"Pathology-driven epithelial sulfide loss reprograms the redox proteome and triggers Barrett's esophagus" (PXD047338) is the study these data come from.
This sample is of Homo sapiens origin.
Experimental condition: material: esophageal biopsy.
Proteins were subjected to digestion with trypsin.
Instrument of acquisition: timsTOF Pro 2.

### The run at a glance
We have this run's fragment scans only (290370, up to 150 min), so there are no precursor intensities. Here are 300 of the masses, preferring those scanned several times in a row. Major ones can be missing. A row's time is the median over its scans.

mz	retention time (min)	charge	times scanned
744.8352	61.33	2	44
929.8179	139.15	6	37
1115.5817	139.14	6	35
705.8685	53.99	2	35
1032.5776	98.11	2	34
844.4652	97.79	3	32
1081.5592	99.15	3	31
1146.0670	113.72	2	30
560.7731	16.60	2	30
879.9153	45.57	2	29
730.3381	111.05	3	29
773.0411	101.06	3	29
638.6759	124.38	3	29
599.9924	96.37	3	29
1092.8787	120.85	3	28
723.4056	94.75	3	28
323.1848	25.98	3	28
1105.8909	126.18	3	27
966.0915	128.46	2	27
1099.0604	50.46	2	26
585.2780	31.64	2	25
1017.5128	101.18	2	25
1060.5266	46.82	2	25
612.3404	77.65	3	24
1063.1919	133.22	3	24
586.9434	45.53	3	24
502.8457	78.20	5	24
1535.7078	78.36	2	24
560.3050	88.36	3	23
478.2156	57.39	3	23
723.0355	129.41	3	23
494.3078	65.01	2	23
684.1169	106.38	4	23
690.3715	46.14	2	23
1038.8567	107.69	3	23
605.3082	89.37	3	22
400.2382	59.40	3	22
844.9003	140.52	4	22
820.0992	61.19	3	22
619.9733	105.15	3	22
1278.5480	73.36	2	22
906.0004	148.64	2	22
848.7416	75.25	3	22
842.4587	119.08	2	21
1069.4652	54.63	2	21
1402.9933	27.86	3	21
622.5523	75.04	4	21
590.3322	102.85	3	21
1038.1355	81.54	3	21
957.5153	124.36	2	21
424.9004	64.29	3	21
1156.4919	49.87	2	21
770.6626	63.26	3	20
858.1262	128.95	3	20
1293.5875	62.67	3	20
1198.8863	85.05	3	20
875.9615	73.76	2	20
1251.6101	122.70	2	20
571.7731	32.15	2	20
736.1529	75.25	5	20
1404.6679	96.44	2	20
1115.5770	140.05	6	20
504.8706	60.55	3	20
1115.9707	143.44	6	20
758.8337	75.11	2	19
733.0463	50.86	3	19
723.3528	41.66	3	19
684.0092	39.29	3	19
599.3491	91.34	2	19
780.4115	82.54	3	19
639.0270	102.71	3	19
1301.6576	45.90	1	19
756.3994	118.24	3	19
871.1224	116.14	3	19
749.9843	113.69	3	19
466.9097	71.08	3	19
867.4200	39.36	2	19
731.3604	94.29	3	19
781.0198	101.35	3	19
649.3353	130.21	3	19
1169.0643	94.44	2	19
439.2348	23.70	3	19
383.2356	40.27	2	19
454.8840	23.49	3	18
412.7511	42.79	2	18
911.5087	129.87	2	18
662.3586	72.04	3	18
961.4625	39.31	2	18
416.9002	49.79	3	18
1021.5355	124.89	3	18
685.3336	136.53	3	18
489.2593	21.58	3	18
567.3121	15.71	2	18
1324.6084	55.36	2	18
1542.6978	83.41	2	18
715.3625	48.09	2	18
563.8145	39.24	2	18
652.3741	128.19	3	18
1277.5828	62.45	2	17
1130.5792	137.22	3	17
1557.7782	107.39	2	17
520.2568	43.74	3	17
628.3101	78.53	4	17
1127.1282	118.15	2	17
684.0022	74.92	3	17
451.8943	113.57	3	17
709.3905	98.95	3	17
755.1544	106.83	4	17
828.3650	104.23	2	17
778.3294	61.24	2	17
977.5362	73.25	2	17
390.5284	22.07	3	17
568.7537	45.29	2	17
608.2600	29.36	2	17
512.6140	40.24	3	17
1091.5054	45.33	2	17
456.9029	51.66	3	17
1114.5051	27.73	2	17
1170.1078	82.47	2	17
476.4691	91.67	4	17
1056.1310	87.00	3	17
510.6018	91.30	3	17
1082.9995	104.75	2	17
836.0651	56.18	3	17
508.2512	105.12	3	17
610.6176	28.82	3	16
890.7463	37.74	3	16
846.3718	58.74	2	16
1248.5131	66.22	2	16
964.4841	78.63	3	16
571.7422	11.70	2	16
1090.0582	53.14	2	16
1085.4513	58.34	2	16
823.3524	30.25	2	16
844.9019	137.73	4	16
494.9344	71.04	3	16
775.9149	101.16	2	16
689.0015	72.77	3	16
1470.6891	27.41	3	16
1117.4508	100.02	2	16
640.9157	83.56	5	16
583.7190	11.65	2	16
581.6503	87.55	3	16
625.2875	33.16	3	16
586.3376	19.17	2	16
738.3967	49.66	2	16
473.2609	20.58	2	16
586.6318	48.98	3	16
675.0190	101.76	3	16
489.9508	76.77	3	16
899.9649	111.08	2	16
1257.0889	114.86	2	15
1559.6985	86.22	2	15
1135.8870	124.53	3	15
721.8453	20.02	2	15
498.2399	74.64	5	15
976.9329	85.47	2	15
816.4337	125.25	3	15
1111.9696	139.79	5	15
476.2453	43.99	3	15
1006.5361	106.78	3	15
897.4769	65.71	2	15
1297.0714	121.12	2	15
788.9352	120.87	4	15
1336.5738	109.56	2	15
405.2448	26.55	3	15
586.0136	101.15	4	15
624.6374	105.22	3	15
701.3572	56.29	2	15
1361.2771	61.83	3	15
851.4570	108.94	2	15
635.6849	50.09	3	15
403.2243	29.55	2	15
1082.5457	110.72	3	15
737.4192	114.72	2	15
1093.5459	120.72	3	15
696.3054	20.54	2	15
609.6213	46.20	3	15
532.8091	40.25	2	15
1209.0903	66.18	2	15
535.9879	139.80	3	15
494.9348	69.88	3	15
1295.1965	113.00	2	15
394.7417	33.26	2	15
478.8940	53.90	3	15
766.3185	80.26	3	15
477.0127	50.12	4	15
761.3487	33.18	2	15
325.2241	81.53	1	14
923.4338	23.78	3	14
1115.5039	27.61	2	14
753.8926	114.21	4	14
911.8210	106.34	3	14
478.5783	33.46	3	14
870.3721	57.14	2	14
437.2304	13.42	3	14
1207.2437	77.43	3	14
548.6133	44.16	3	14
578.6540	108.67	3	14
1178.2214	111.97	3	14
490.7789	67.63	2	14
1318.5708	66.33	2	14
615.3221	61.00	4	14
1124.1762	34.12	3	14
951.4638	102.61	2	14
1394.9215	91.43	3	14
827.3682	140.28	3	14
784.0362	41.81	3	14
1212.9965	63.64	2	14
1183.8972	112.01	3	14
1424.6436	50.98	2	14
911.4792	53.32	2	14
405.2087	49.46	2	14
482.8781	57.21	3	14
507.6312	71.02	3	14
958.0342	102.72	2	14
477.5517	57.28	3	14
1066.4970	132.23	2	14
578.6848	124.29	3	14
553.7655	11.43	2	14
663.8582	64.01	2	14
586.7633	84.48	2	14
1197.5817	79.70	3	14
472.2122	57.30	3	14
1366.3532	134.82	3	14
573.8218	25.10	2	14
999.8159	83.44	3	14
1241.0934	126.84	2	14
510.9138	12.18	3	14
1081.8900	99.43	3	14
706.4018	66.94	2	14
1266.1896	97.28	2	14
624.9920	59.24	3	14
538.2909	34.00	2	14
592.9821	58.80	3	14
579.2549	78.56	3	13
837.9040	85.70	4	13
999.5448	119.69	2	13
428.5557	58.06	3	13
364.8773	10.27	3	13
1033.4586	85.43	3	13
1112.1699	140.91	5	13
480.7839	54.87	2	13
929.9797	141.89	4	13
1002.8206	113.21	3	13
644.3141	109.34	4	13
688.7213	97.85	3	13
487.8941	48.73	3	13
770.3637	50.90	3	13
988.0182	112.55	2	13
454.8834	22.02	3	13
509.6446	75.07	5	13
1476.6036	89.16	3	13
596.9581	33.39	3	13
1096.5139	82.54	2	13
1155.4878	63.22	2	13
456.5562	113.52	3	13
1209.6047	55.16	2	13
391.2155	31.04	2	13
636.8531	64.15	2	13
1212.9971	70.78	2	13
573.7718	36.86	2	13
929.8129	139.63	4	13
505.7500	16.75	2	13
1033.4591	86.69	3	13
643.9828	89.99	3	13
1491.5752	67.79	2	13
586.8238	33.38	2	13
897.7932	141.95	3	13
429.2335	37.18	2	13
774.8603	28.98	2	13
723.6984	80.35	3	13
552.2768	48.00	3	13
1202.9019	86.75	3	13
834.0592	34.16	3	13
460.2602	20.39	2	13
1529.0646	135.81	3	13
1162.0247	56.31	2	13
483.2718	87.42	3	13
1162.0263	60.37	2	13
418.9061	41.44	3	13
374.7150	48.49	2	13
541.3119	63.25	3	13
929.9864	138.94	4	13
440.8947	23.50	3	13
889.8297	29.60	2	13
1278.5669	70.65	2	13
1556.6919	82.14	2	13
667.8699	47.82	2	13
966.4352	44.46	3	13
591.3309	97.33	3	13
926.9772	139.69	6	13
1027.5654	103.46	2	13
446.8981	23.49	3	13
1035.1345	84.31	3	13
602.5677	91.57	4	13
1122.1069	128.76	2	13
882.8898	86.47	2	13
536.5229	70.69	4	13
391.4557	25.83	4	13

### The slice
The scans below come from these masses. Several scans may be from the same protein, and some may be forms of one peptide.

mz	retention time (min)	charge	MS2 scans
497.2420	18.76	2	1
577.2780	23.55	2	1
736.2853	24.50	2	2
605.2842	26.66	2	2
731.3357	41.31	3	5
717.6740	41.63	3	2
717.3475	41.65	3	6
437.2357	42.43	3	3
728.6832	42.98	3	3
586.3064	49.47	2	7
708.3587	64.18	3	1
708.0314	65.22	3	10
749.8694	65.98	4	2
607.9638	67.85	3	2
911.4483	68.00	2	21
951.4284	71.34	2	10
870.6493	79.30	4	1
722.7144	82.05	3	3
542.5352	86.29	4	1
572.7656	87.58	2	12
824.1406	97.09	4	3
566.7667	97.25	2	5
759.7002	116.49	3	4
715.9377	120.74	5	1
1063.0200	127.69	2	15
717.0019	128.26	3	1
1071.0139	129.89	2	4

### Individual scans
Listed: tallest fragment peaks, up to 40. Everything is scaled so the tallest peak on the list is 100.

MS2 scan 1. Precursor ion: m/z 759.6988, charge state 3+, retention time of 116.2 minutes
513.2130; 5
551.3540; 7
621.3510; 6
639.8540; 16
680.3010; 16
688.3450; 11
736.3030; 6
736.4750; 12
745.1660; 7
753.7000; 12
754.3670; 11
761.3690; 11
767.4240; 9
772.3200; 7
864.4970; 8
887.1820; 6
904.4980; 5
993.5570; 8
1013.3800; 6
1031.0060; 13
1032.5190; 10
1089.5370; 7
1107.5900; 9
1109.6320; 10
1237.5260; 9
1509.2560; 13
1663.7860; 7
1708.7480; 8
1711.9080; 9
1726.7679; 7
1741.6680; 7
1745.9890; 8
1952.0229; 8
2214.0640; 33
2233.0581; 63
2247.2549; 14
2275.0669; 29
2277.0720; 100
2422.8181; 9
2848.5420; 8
Peak annotations: 551.3540 is y4, 753.7000 is precursor-H2O(3+), 993.5570 is y8, 1031.0060 is y17(2+), 1107.5900 is y9, 1708.7480 is b15-H2O, 2277.0720 is precursor
Possible peptides:
- TDLEM[+15.9949]QIEGLNEELAYLKK, carrying an aluminium ion in place of three protons (+23.958 Da) at an undetermined site: 0.40

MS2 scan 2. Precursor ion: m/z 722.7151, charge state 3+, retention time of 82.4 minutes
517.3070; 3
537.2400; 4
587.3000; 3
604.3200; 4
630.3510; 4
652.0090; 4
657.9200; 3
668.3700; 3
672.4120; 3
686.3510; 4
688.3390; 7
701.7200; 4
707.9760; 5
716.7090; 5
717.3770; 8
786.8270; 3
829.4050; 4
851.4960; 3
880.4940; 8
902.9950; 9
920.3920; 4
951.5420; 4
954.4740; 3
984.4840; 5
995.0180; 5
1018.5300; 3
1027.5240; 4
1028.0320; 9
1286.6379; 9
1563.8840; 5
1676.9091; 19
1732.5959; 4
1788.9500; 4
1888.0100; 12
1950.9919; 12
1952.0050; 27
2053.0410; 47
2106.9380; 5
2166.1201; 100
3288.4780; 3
Peak annotations: 517.3070 is y4, 668.3700 is y11(2+), 716.7090 is precursor-H2O(3+), 880.4940 is y7, 902.9950 is y15(2+), 951.5420 is y8, 1018.5300 is y17-NH3(2+), 1286.6379 is b11, 1676.9091 is y14, 1888.0100 is y16-CH4SO, 1952.0050 is y16, 2053.0410 is y17
Possible peptides:
- ITM[+15.9949]QNLNDRLASYLDKVR: 0.45
- LTM[+15.9949]QNLNDRLASYLDKVR: 0.45

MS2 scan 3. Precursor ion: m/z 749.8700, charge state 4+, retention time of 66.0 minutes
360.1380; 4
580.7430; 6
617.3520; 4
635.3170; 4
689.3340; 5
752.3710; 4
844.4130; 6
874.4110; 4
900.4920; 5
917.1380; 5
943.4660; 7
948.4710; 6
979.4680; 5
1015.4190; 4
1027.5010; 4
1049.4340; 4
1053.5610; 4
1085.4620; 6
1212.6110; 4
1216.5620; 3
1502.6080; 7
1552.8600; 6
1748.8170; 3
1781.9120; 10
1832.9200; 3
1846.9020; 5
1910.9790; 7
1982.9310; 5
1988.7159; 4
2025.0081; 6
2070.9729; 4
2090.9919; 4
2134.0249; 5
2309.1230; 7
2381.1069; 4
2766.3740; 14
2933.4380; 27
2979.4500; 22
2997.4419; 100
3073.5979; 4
Peak annotations: 360.1380 is b3, 617.3520 is y5, 844.4130 is b7, 943.4660 is b8, 948.4710 is y16(2+), 1027.5010 is y18(2+), 1781.9120 is y15, 1982.9310 is y17, 2766.3740 is y24
Possible peptides:
- TEELNKEVASNTEM[+15.9949]IQTSKTEITDLR: 0.90

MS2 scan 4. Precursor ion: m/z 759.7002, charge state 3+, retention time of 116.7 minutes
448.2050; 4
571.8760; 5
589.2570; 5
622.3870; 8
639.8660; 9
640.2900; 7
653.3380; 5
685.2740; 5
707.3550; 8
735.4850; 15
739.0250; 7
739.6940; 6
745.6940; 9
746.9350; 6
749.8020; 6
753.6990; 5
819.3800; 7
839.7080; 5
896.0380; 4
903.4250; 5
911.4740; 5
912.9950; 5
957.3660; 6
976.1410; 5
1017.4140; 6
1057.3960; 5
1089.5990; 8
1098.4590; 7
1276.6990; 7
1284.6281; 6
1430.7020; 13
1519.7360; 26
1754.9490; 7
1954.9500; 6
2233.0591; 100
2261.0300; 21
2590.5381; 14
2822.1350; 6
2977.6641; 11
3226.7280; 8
Peak annotations: 622.3870 is y5, 735.4850 is y6, 753.6990 is precursor-H2O(3+), 1057.3960 is b9, 1089.5990 is y9-H2O
Possible peptides:
- TDLEM[+15.9949]QIEGLNEELAYLKK with an aluminium ion in place of three protons (+23.958 Da); the site is not settled: 0.40

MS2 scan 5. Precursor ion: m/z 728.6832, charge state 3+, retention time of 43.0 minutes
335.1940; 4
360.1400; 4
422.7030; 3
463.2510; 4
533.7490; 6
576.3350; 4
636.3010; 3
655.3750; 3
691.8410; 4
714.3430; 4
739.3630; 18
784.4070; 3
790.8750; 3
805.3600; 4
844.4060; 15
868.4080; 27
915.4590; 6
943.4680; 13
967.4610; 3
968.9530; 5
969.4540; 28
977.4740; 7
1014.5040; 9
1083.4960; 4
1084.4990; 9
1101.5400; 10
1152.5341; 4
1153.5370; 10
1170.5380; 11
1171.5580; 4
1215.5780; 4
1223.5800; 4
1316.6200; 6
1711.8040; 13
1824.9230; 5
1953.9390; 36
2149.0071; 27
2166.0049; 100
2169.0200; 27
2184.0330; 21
Compared with scan 3, this peptide measures about 812.42 Da lighter. Shared peaks include scan 3's b3, b7 and b8. Shifted by that mass: scan 3's y24 to 1953.9390 (y17 here).
Peak annotations: 335.1940 is y3, 360.1400 is b3, 422.7030 is b7(2+), 463.2510 is y4, 576.3350 is y5, 714.3430 is b13-H2O(2+), 739.3630 is y6, 790.8750 is y14-NH3(2+), 844.4060 is b7, 868.4080 is y7, 943.4680 is b8, 968.9530 is y17-NH3(2+), 969.4540 is y8, 977.4740 is y17(2+), 1014.5040 is b9, 1083.4960 is y9, 1084.4990 is b10-NH3, 1101.5400 is b10, 1152.5341 is y10-H2O, 1170.5380 is y10, 1215.5780 is b11, 1316.6200 is b12, 1711.8040 is y15, 1824.9230 is y16, 1953.9390 is y17, 2184.0330 is precursor
Possible peptides:
- TEELNKEVASNTEM[+31.9898]IQTSK: 0.90

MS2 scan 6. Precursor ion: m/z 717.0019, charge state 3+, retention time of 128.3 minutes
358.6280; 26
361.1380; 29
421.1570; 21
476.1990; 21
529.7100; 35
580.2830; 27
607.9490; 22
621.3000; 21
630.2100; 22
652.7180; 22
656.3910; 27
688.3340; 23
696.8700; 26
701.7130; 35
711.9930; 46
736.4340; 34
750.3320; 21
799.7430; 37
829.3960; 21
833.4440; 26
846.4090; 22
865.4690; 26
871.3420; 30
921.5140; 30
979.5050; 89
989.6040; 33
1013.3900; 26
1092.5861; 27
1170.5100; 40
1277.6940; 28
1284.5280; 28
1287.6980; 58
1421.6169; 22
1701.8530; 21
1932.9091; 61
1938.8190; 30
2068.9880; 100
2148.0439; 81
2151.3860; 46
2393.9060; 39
Peak annotations: 630.2100 is b5, 736.4340 is y6, 865.4690 is y7, 871.3420 is b7, 979.5050 is y8, 1092.5861 is y9, 1170.5100 is b10, 1284.5280 is b11, 1932.9091 is y16
Possible peptides:
- TDLEM[+15.9949]QIEGLNEELAYLK, carrying an aluminium ion in place of three protons (+23.958 Da) at an undetermined site: 0.40

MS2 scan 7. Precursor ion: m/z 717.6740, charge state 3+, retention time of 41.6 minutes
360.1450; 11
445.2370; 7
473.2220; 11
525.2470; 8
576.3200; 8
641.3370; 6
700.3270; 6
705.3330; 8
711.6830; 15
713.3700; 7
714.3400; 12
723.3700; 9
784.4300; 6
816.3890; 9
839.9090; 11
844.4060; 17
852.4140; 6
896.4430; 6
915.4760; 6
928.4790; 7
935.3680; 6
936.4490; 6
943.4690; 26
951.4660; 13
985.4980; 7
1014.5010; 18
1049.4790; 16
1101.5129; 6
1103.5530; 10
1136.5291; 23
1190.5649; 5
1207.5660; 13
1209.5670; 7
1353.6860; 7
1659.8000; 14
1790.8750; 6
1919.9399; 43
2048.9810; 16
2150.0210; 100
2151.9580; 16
Peak annotations: 360.1450 is b3, 445.2370 is y4-H2O, 473.2220 is b4, 711.6830 is precursor-H2O(3+), 723.3700 is y6, 839.9090 is y15(2+), 844.4060 is b7, 852.4140 is y7, 896.4430 is y16(2+), 915.4760 is a8, 936.4490 is y8-NH3, 943.4690 is b8, 1014.5010 is b9
Possible peptides:
- TEELNKEVASN[-17.0265]TEM[+15.9949]IQTSK: 0.35

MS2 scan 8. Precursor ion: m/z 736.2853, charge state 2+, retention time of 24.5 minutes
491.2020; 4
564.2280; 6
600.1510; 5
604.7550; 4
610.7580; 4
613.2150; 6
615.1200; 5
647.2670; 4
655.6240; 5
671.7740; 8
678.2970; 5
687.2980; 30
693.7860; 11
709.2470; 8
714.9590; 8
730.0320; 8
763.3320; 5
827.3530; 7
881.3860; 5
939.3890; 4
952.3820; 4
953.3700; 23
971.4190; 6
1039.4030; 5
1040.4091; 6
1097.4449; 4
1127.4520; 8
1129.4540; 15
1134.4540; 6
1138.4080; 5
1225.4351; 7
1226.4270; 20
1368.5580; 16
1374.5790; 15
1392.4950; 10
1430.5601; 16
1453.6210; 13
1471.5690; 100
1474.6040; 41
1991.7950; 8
Peak annotations: 564.2280 is y13-H3PO4(2+), 613.2150 is y13(2+), 687.2980 is precursor-H3PO4(2+), 827.3530 is y9, 881.3860 is b10-H3PO4, 1040.4091 is y12-H3PO4, 1127.4520 is y13-H3PO4, 1138.4080 is y12, 1225.4351 is y13, 1471.5690 is precursor
Possible peptides:
- FVSSGS[+79.9663]GGGYGGGM[+15.9949]R: 0.55
- FVSS[+79.9663]GSGGGYGGGM[+15.9949]R: 0.25

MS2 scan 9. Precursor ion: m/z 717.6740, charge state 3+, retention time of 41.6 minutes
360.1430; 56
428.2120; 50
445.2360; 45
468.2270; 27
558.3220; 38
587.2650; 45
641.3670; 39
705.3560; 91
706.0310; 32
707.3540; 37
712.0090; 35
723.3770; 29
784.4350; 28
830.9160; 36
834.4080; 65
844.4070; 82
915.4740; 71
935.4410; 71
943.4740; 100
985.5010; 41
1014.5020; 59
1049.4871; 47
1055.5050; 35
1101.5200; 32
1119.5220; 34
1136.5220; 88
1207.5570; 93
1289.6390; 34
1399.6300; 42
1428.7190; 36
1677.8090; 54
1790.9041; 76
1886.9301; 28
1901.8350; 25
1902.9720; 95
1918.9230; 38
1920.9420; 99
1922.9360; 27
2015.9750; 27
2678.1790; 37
Peak annotations: 360.1430 is b3, 445.2360 is y4-H2O, 468.2270 is y8-H2O(2+), 558.3220 is y5-H2O, 587.2650 is b5, 705.3560 is y6-H2O, 712.0090 is precursor-NH3(3+), 723.3770 is y6, 834.4080 is y7-H2O, 844.4070 is b7, 935.4410 is y8-H2O, 943.4740 is b8, 1014.5020 is b9, 1920.9420 is y17
Possible peptides:
- TEELNKEVASN[-17.0265]TEM[+15.9949]IQTSK: 0.35

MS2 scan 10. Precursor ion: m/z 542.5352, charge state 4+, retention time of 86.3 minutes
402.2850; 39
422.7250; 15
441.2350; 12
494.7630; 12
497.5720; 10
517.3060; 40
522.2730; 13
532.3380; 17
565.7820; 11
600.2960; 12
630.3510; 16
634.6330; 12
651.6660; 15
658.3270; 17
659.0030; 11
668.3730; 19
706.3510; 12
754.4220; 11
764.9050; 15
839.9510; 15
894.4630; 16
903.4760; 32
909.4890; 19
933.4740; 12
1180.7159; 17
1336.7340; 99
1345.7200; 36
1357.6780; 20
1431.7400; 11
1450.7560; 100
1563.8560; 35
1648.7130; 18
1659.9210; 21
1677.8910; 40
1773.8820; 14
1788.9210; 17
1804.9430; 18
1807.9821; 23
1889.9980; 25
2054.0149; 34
Peak annotations: 402.2850 is y3, 517.3060 is y4, 600.2960 is b10-NH3(2+), 651.6660 is y16(3+), 668.3730 is y11(2+), 894.4630 is y15-H2O(2+), 903.4760 is y15(2+), 1450.7560 is y12, 1563.8560 is y13, 1677.8910 is y14, 1788.9210 is y15-NH3, 2054.0149 is y17
Possible peptides:
- ITM[+15.9949]QNLN[+0.9840]DRLASYLDKVR: 0.75
- ITM[+15.9949]QN[+0.9840]LNDRLASYLDKVR: 0.10

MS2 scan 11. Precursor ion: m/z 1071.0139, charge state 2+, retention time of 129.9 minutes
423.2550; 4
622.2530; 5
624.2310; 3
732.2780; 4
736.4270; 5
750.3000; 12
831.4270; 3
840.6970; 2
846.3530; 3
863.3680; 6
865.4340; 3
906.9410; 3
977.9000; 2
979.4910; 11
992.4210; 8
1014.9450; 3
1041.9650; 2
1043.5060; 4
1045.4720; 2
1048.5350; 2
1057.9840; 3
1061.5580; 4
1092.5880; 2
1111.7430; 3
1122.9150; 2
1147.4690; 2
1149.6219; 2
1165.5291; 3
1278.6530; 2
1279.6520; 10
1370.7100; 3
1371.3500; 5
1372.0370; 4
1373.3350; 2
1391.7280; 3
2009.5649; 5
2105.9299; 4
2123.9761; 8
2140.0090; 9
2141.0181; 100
Peak annotations: 423.2550 is y3, 732.2780 is b6-H2O, 736.4270 is y6, 750.3000 is b6, 846.3530 is b7-NH3, 863.3680 is b7, 979.4910 is y8, 992.4210 is b8, 1092.5880 is y9, 1149.6219 is y10, 1278.6530 is y11, 1391.7280 is y12, 2141.0181 is precursor
Possible peptides:
- TDLEM[+31.9898]QIEGLNEELAYLK: 0.35

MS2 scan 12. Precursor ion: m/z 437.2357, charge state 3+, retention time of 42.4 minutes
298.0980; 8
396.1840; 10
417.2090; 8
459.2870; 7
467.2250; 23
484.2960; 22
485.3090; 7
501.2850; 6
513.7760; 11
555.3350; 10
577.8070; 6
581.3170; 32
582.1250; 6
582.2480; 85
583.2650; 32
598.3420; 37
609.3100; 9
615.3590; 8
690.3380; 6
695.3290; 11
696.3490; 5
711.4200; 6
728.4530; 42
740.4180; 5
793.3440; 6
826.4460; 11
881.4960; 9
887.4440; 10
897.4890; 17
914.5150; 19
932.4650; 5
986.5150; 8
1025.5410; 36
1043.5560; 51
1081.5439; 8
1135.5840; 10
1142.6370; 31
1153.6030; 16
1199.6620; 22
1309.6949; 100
Peak annotations: none
Possible peptides: not identified

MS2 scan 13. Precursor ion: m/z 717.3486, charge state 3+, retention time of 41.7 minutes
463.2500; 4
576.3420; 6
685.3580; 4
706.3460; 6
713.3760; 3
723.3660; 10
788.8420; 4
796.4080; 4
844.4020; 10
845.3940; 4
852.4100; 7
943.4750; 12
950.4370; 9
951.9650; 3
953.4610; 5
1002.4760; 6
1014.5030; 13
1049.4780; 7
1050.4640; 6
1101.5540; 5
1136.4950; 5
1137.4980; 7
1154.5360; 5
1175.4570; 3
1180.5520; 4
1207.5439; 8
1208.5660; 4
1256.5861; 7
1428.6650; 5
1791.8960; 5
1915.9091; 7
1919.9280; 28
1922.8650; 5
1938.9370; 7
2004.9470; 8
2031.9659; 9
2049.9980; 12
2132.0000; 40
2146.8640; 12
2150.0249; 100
Compared with scan 3, this peptide measures about 846.43 Da lighter. The peaks in common include that scan's b7 and b8. Moved by the same mass: that scan's y24 to 1919.9280 (y17 here).
Peak annotations: 463.2500 is y4, 576.3420 is y5, 706.3460 is y6-NH3, 723.3660 is y6, 844.4020 is b7, 852.4100 is y7, 943.4750 is b8, 950.4370 is b17-NH3(2+), 951.9650 is y17-NH3(2+), 953.4610 is y8, 1002.4760 is b18(2+), 1014.5030 is b9, 1049.4780 is y9-H2O, 1050.4640 is y9-NH3, 1180.5520 is b11-NH3, 1207.5439 is y11, 1919.9280 is y17, 2031.9659 is y18-NH3, 2150.0249 is precursor
Possible peptides:
- TEELNKEVAS[-18.0106]NTEM[+15.9949]IQTSK: 0.65
- TEELNKEVASNT[-18.0106]EM[+15.9949]IQTSK: 0.15

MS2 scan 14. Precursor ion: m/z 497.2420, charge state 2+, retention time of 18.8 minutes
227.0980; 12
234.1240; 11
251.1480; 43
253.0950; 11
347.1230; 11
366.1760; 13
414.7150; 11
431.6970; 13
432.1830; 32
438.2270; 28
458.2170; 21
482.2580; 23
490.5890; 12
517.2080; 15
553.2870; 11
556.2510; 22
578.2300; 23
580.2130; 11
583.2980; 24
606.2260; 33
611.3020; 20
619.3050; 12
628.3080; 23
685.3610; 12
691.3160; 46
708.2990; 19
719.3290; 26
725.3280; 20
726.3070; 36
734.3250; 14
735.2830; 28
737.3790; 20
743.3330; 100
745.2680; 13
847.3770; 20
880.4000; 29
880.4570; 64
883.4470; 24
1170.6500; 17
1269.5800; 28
Peak annotations: 251.1480 is b2, 253.0950 is int HD, 366.1760 is b3, 431.6970 is y6-H2O(2+), 432.1830 is y6-NH3(2+), 438.2270 is y3, 556.2510 is b4, 606.2260 is int HDW[+3.9949]Y, 628.3080 is y4, 691.3160 is a5, 719.3290 is b5, 725.3280 is y5-H2O, 726.3070 is y5-NH3, 743.3330 is y5, 847.3770 is b6, 880.4000 is y6
Possible peptides:
- IHDW[+3.9949]YQK: 0.90

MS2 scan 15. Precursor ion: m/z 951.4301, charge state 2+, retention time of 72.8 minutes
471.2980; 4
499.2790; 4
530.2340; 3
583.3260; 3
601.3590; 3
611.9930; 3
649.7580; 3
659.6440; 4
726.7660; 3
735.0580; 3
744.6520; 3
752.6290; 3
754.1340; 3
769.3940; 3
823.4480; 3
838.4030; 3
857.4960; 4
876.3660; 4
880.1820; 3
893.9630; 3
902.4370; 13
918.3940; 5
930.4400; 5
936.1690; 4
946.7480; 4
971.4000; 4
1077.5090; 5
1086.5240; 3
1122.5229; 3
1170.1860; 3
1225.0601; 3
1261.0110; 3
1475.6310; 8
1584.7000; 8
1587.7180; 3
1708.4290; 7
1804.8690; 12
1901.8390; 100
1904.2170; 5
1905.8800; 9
Peak annotations: 499.2790 is b6, 902.4370 is precursor-H3PO4(2+), 930.4400 is y12-H3PO4, 971.4000 is y11, 1077.5090 is y13-H3PO4, 1587.7180 is y19, 1901.8390 is precursor
Possible peptides:
- GGSLLAGGGGFGGGSLS[+79.9663]GGGGSR: 0.20
- GGSLLAGGGGFGGGSLSGGGGS[+79.9663]R: 0.20
- GGSLLAGGGGFGGGS[+79.9663]LSGGGGSR: 0.15

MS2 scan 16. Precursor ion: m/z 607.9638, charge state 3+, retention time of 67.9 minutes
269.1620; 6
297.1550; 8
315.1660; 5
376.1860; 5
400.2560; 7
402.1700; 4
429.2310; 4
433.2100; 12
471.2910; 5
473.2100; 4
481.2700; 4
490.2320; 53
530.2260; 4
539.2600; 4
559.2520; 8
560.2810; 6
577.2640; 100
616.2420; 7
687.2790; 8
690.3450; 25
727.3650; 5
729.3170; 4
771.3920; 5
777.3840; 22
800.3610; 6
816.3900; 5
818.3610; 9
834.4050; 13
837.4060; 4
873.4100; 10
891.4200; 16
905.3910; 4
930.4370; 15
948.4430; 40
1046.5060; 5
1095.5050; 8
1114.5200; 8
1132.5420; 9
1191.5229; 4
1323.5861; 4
Peak annotations: 297.1550 is b4-H2O, 315.1660 is b4, 376.1860 is y4, 433.2100 is y5, 473.2100 is y6-NH3, 481.2700 is b6-H2O, 490.2320 is y6, 539.2600 is y13-H2O(2+), 559.2520 is y7-H2O, 577.2640 is y7, 690.3450 is y8, 727.3650 is b10, 777.3840 is y9, 816.3900 is y10-H2O, 834.4050 is y10, 873.4100 is y11-H2O, 891.4200 is y11, 930.4370 is y12-H2O, 948.4430 is y12, 1095.5050 is y13, 1114.5200 is b15-H2O, 1132.5420 is b15, 1191.5229 is y15-H2O, 1323.5861 is y17
Possible peptides:
- GGSLLAGGGGFGGGSLSGGGGSR: 0.99

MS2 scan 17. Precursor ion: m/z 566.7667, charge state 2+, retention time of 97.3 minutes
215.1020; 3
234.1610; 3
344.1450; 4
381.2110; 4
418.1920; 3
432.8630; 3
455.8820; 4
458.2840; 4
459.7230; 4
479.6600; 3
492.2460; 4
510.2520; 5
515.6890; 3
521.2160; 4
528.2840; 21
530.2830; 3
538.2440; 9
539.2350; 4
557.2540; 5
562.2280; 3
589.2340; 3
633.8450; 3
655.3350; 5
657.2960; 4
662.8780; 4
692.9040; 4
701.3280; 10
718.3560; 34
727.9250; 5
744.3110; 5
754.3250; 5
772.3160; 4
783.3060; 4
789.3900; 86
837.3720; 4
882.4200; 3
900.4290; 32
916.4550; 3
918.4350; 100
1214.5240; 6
Peak annotations: 215.1020 is b2, 344.1450 is b3, 381.2110 is y3, 459.7230 is y7(2+), 528.2840 is y4, 701.3280 is y5-NH3, 718.3560 is y5, 789.3900 is y6, 900.4290 is y7-H2O, 918.4350 is y7
Possible peptides:
- DVEAW[+3.9949]FFSK: 0.90

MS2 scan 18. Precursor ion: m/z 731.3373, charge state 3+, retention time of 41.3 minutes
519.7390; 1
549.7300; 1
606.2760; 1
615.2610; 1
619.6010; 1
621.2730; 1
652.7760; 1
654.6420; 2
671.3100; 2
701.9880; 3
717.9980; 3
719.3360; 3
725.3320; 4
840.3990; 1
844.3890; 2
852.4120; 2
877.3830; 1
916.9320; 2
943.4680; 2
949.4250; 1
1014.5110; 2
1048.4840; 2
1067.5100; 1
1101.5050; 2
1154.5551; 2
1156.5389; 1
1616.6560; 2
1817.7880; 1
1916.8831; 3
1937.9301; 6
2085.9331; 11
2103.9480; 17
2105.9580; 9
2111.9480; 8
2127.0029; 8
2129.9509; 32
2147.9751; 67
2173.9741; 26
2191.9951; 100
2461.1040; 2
Peak annotations: none
Possible peptides: unknown

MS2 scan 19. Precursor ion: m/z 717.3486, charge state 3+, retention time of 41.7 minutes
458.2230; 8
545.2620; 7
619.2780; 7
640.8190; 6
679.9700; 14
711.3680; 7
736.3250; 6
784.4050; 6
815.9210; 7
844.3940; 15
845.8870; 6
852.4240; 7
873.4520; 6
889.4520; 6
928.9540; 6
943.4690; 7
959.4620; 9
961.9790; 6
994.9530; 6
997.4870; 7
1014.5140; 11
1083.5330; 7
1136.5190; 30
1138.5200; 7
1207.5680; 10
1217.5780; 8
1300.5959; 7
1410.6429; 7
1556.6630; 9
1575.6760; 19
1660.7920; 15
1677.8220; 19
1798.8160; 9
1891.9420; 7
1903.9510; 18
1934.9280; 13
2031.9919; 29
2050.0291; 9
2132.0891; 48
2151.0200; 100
Peak annotations: 640.8190 is b12-H2O(2+), 844.3940 is b7, 852.4240 is y7, 943.4690 is b8, 997.4870 is b9-NH3, 1014.5140 is b9, 1083.5330 is b10, 1136.5190 is y10, 1207.5680 is y11, 1410.6429 is b13-NH3, 1556.6630 is b14-H2O, 1660.7920 is y15-NH3, 1677.8220 is y15, 1798.8160 is b16-NH3, 2031.9919 is y18-NH3
Possible peptides:
- TEELNKEVAS[-18.0106]NTEM[+15.9949]IQTSK: 0.20
- TEELNKEVASNT[-18.0106]EM[+15.9949]IQTSK: 0.15

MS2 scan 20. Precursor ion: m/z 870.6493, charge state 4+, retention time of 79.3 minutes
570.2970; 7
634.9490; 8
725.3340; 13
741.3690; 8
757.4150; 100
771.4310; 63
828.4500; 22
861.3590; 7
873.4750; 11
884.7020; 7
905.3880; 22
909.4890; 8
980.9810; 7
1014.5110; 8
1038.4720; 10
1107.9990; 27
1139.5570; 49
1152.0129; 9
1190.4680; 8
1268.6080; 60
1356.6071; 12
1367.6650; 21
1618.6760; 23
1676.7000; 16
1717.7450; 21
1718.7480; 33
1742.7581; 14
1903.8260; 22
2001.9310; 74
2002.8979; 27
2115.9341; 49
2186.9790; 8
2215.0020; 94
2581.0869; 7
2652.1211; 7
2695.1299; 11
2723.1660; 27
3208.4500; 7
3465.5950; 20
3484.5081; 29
Peak annotations: 725.3340 is b19(3+), 757.4150 is y7, 828.4500 is y8, 884.7020 is b23(3+), 1014.5110 is y10, 1152.0129 is b20(2+), 1190.4680 is b9, 1676.7000 is b14, 2581.0869 is b22, 2652.1211 is b23, 2695.1299 is a24, 2723.1660 is b24
Possible peptides:
- NHEEEM[+15.9949]KEFSSQLAGQVNVEM[+31.9898]DAAPGVDLTR: 0.35

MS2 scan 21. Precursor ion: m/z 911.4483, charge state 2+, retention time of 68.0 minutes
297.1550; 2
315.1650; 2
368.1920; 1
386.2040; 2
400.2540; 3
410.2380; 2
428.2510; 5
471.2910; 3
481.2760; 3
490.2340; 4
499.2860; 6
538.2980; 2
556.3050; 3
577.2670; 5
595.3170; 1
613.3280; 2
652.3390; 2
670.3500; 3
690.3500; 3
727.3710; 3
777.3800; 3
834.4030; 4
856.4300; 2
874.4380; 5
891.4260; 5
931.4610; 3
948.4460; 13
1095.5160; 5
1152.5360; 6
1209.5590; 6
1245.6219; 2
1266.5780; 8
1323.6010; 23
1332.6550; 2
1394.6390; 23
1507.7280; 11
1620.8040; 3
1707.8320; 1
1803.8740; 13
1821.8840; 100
Same neutral mass as scan 16, at another charge and at about the same time. Recurring here: scan 16's y7, y8, y9, y10, y11, y12, y13 and y17.
Peak annotations: 297.1550 is b4-H2O, 315.1650 is b4, 400.2540 is a5, 410.2380 is b5-H2O, 428.2510 is b5, 471.2910 is a6, 481.2760 is b6-H2O, 490.2340 is y6, 499.2860 is b6, 538.2980 is b7-H2O, 556.3050 is b7, 577.2670 is y7, 595.3170 is b8-H2O, 613.3280 is b8, 652.3390 is b9-H2O, 670.3500 is b9, 690.3500 is y8, 727.3710 is b10, 777.3800 is y9, 834.4030 is y10, 856.4300 is b11-H2O, 874.4380 is b11, 891.4260 is y11, 931.4610 is b12, 948.4460 is y12, 1095.5160 is y13, 1152.5360 is y14, 1209.5590 is y15, 1245.6219 is b16, 1266.5780 is y16, 1323.6010 is y17, 1332.6550 is b17, 1394.6390 is y18, 1507.7280 is y19, 1620.8040 is y20, 1707.8320 is y21, 1821.8840 is precursor
Possible peptides:
- GGSLLAGGGGFGGGSLSGGGGSR: 0.99

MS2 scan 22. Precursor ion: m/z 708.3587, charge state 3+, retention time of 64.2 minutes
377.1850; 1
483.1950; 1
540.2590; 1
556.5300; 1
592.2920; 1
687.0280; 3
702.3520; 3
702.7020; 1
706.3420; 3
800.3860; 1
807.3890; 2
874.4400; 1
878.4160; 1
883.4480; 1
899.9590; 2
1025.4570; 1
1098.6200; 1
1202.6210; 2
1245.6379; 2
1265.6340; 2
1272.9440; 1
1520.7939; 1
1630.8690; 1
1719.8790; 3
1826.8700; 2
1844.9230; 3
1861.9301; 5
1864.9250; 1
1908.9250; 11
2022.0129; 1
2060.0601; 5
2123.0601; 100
Peak annotations: 377.1850 is y3, 687.0280 is precursor-CH4SO(3+), 702.3520 is precursor-H2O(3+), 706.3420 is y6, 807.3890 is y7, 878.4160 is y8, 1025.4570 is y9, 1098.6200 is b9, 1245.6379 is b10, 1844.9230 is b16-NH3, 1861.9301 is b16, 1908.9250 is y16, 2022.0129 is y17, 2123.0601 is precursor
Possible peptides:
- TIEELRDKIM[+15.9949]ATTIDN[+0.9840]SR: 0.85

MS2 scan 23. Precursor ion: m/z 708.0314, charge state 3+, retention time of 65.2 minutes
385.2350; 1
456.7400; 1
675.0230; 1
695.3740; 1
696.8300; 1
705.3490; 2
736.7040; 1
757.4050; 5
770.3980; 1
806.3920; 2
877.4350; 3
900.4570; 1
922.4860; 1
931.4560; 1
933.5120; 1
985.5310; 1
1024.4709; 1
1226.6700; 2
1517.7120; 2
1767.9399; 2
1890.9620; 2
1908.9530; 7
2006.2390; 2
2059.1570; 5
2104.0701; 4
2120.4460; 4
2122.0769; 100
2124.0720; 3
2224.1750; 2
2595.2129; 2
Relative to scan 22, the neutral mass is about 0.98 Da lighter. Moved by the same mass: scan 22's y6 to 705.3490, y7 to 806.3920, y8 to 877.4350, y9 to 1024.4709.
Peak annotations: 705.3490 is y6, 806.3920 is y7, 877.4350 is y8, 985.5310 is b8, 1024.4709 is y9, 2122.0769 is precursor
Possible peptides:
- TIEELRDKIM[+15.9949]ATTIDNSR: 0.90

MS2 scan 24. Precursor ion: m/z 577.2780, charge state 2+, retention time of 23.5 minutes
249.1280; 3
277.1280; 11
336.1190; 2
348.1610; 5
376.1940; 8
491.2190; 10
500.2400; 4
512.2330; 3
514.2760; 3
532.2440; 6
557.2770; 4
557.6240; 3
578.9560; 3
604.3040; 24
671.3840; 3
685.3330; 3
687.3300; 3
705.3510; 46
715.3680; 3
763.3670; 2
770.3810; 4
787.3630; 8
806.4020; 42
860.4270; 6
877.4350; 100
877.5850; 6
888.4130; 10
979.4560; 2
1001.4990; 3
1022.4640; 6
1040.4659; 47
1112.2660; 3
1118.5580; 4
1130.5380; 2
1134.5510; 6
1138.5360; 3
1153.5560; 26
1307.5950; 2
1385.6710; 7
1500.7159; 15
Against scan 23, the neutral mass is about 968.53 Da lighter. Recurring here: that scan's y6, y7 and y8.
Peak annotations: 249.1280 is a2, 336.1190 is int M[+31.9898]AT, 348.1610 is b3, 376.1940 is y3, 491.2190 is y4, 532.2440 is b5-H2O, 604.3040 is y5, 705.3510 is y6, 806.4020 is y7, 877.4350 is y8, 1022.4640 is y9-H2O, 1040.4659 is y9, 1153.5560 is precursor
Possible peptides:
- IM[+31.9898]ATTIDNSR: 0.90

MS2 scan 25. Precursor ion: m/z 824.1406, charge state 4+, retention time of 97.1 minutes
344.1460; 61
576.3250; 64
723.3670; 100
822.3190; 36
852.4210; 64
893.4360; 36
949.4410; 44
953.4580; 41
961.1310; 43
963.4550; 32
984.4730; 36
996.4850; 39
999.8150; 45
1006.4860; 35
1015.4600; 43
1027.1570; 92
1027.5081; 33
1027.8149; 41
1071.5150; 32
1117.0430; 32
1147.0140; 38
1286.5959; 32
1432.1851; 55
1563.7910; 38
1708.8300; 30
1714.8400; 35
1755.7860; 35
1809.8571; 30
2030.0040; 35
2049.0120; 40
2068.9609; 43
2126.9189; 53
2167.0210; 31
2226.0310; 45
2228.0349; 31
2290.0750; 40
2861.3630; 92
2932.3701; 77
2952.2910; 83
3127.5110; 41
Peak annotations: 344.1460 is b3, 576.3250 is y5, 723.3670 is y6, 852.4210 is y7, 953.4580 is y8, 1027.1570 is y26(3+), 1563.7910 is y14-H2O, 2049.0120 is y18-H2O, 2068.9609 is b17, 2861.3630 is y24-H2O, 2932.3701 is y25-H2O
Possible peptides:
- DVEAW[+15.9949]FFSKTEELNKEVASNTEM[+15.9949]IQTSK: 0.30

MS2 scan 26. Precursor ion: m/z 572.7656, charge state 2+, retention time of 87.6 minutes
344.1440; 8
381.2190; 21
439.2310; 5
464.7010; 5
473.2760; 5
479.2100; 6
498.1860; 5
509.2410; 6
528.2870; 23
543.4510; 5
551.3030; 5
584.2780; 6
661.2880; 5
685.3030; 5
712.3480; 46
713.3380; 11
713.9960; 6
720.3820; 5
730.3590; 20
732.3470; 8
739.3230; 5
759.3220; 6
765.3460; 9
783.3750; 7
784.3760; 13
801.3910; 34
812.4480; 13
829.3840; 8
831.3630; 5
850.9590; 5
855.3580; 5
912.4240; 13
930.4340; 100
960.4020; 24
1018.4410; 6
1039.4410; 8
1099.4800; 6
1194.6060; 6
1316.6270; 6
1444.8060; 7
Compared with scan 17, this peptide measures about 12.00 Da heavier. Recurring here: that scan's b3, y3 and y4. Moved by the same mass: scan 17's y5 to 730.3590, y6 to 801.3910, y7 to 930.4340.
Peak annotations: 344.1440 is b3, 381.2190 is y3, 528.2870 is y4, 712.3480 is y5-H2O, 713.3380 is y5-NH3, 730.3590 is y5, 783.3750 is y6-H2O, 784.3760 is y6-NH3, 801.3910 is y6, 912.4240 is y7-H2O, 930.4340 is y7
Possible peptides:
- DVEAW[+15.9949]FFSK: 0.90

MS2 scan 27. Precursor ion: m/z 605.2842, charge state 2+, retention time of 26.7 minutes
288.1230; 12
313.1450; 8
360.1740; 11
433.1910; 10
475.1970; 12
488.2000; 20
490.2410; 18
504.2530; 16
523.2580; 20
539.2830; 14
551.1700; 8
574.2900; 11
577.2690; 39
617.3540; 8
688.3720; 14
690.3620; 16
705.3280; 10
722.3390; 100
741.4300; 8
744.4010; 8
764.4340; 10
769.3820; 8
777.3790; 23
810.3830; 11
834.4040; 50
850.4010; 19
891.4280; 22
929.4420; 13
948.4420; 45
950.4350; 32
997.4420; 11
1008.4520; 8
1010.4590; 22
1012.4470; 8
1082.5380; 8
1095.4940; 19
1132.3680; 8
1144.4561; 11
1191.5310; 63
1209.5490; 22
Compared with scan 16, the neutral mass is about 612.32 Da lighter. Recurring here: that scan's y6, y7, y9, y10, y11 and y12.
Peak annotations: 433.1910 is b6, 490.2410 is y6, 577.2690 is y7, 690.3620 is y8, 777.3790 is y9, 834.4040 is y10, 891.4280 is y11, 948.4420 is y12
Possible peptides:
- GGFGGGSLSGGGGSR: 0.99

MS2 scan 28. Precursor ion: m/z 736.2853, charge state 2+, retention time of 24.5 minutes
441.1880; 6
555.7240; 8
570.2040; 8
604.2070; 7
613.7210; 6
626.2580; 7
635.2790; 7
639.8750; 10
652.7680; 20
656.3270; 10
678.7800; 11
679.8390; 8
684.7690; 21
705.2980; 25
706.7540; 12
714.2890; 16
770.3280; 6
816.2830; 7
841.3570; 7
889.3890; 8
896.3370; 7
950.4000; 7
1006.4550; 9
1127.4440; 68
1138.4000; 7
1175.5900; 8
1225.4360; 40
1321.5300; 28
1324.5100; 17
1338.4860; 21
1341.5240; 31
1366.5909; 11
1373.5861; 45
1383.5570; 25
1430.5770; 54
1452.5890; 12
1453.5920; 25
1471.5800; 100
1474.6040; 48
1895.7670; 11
Peak annotations: 604.2070 is y13-H2O(2+), 770.3280 is y8, 816.2830 is b9, 1127.4440 is y13-H3PO4, 1138.4000 is y12, 1225.4360 is y13, 1324.5100 is y14, 1471.5800 is precursor
Possible peptides:
- FVSSGS[+79.9663]GGGYGGGM[+15.9949]R: 0.55
- FVSS[+79.9663]GSGGGYGGGM[+15.9949]R: 0.15

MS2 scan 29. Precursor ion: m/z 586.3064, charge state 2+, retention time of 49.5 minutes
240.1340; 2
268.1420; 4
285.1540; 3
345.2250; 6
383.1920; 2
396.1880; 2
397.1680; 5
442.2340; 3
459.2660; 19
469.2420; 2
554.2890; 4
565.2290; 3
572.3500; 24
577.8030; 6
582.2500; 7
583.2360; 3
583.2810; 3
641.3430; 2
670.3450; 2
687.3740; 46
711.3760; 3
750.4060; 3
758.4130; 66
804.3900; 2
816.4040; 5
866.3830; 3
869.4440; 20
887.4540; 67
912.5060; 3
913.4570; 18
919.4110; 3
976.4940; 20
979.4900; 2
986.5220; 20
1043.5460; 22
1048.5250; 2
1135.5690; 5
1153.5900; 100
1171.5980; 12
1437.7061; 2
Peak annotations: 285.1540 is b3, 345.2250 is y3, 396.1880 is b4-H2O, 397.1680 is b4-NH3, 459.2660 is y4, 572.3500 is y5, 582.2500 is b6-H2O, 583.2360 is b6-NH3, 670.3450 is y6-NH3, 687.3740 is y6, 758.4130 is y7, 869.4440 is y8-H2O, 887.4540 is y8, 979.4900 is b10-H2O, 986.5220 is y9, 1043.5460 is y10, 1171.5980 is precursor
Possible peptides:
- QGVEADINGLR: 0.99

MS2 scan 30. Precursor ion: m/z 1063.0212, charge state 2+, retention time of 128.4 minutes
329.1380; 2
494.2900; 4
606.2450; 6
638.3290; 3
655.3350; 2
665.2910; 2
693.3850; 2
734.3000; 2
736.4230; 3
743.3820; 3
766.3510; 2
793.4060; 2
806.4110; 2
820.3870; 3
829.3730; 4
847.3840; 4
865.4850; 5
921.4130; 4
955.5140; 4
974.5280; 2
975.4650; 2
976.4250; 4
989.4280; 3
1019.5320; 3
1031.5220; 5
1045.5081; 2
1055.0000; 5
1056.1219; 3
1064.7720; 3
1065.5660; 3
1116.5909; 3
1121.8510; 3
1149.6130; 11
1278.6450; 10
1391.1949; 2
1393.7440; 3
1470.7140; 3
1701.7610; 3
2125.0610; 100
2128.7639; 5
Peak annotations: 494.2900 is y4, 606.2450 is b5, 734.3000 is b6, 736.4230 is y6, 829.3730 is b7-H2O, 847.3840 is b7, 976.4250 is b8, 1149.6130 is y10, 1278.6450 is y11
Possible peptides:
- TDLEM[+15.9949]QIEGLNEELAYLK: 0.90

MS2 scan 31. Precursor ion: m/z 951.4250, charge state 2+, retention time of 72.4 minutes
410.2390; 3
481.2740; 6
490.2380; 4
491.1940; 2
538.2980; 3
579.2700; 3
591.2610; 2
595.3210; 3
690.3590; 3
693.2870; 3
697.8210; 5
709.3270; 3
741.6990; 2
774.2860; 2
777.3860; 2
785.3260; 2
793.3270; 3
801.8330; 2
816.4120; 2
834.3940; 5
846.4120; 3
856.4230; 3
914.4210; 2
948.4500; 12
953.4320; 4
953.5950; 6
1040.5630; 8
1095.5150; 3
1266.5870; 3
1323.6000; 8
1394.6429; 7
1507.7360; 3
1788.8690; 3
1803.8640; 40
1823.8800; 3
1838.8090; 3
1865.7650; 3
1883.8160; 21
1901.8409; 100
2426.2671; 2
Relative to scan 21, the neutral mass is about 79.95 Da heavier. Recurring here: scan 21's y9, y10, y12, y13, y16, y17, y18 and y19. Moved by the same mass: that scan's b8 to 693.2870.
Peak annotations: 410.2390 is b5-H3PO4, 481.2740 is b6-H3PO4, 490.2380 is y6, 538.2980 is b7-H3PO4, 595.3210 is b8-H3PO4, 690.3590 is y8, 693.2870 is b8, 697.8210 is y18(2+), 777.3860 is y9, 816.4120 is y10-H2O, 834.3940 is y10, 856.4230 is b11-H3PO4, 914.4210 is y22-NH3(2+), 948.4500 is y12, 1095.5150 is y13, 1266.5870 is y16, 1323.6000 is y17, 1394.6429 is y18, 1507.7360 is y19, 1901.8409 is precursor
Possible peptides:
- GGS[+79.9663]LLAGGGGFGGGSLSGGGGSR: 0.90

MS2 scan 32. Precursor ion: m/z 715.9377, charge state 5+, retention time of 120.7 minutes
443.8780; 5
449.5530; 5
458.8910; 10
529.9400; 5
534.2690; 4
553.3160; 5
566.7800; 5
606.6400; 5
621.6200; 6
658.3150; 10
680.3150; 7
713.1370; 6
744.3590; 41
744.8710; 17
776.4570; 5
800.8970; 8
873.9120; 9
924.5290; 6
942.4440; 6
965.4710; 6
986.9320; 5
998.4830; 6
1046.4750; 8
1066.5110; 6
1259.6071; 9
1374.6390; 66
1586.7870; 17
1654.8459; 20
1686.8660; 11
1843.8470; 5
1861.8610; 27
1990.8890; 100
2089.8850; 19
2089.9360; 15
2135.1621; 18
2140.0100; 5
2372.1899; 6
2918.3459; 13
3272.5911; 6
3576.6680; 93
Peak annotations: 744.3590 is y14(2+), 986.9320 is b17-NH3(2+), 1374.6390 is b24(2+), 1586.7870 is y15, 1843.8470 is b16-H2O, 1861.8610 is b16
Possible peptides:
- KNHEEEM[+15.9949]KEFSSQLAGQVNVEMDAAPGVDLTR: 0.50
- KNHEEEMKEFSSQLAGQVNVEM[+15.9949]DAAPGVDLTR: 0.05

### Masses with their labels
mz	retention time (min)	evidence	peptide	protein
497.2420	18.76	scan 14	IHDW[+3.9949]YQK	KRT15 (or a close relative), a contaminant
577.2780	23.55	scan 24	IM[+31.9898]ATTIDNSR	KRT15 (or a close relative), a contaminant
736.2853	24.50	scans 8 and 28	FVSSGS[+79.9663]GGGYGGGM[+15.9949]R (site uncertain)	KRT15 (or a close relative), a contaminant
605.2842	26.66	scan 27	GGFGGGSLSGGGGSR	KRT15 (or a close relative), a contaminant
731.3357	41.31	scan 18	unknown	-
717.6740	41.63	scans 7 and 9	TEELNKEVASN[-17.0265]TEM[+15.9949]IQTSK (only a guess)	KRT15 (or a close relative), a contaminant, if the peptide is right
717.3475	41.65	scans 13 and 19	TEELNKEVAS[-18.0106]NTEM[+15.9949]IQTSK (uncertain)	KRT15 (or a close relative), a contaminant, if the peptide is right
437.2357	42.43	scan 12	unknown	-
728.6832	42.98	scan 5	TEELNKEVASNTEM[+31.9898]IQTSK	KRT15 (or a close relative), a contaminant
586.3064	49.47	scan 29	QGVEADINGLR	KRT15 (or a close relative), a contaminant
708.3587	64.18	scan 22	TIEELRDKIM[+15.9949]ATTIDN[+0.9840]SR	KRT15 (or a close relative), a contaminant
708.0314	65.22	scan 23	TIEELRDKIM[+15.9949]ATTIDNSR	KRT15 (or a close relative), a contaminant
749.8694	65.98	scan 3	TEELNKEVASNTEM[+15.9949]IQTSKTEITDLR	KRT15 (or a close relative), a contaminant
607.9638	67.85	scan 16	GGSLLAGGGGFGGGSLSGGGGSR	KRT15 (or a close relative), a contaminant
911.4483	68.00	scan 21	GGSLLAGGGGFGGGSLSGGGGSR	KRT15 (or a close relative), a contaminant
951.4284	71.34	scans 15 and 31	GGS[+79.9663]LLAGGGGFGGGSLSGGGGSR	KRT15 (or a close relative), a contaminant
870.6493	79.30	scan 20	NHEEEM[+15.9949]KEFSSQLAGQVNVEM[+31.9898]DAAPGVDLTR (only a guess)	KRT15 (or a close relative), a contaminant, if the peptide is right
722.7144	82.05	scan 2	ITM[+15.9949]QNLNDRLASYLDKVR (I or L uncertain)	KRT15 (or a close relative), a contaminant
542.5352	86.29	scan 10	ITM[+15.9949]QNLN[+0.9840]DRLASYLDKVR (site uncertain)	KRT15 (or a close relative), a contaminant
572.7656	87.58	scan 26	DVEAW[+15.9949]FFSK	KRT15 (or a close relative), a contaminant
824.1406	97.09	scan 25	DVEAW[+15.9949]FFSKTEELNKEVASNTEM[+15.9949]IQTSK (only a guess)	KRT15 (or a close relative), a contaminant, if the peptide is right
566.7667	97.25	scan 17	DVEAW[+3.9949]FFSK	KRT15 (or a close relative), a contaminant
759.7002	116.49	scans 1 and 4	TDLEM[+15.9949]QIEGLNEELAYLKK, carrying an aluminium ion in place of three protons (+23.958 Da) at an undetermined site (only a guess)	KRT15 (or a close relative), a contaminant, if the peptide is right
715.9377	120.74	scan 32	KNHEEEM[+15.9949]KEFSSQLAGQVNVEMDAAPGVDLTR (uncertain)	KRT15 (or a close relative), a contaminant, if the peptide is right
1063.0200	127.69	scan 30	TDLEM[+15.9949]QIEGLNEELAYLK	KRT15 (or a close relative), a contaminant
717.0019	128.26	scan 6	TDLEM[+15.9949]QIEGLNEELAYLK, carrying an aluminium ion in place of three protons (+23.958 Da) at an undetermined site (only a guess)	KRT15 (or a close relative), a contaminant, if the peptide is right
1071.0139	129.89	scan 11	TDLEM[+31.9898]QIEGLNEELAYLK (only a guess)	KRT15 (or a close relative), a contaminant, if the peptide is right

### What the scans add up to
- Scans 2, 3, 5, 8, 10, 14, 16, 17, 21, 22, 23, 24, 26, 27, 29, 30 and 31: 12 peptides of Keratin, type I cytoskeletal 15 (KRT15, P19012), a common contaminant. These scans cover residues 20-42, 51-65, 107-124, 137-143, 159-176, 203-213, 224-241 and 292-326 of its 456 residues. 2 of the peptides could also come from a close relative. Scans 1, 4, 6, 7, 9, 11, 13, 15, 19, 20, 25, 28 and 32 may belong here too.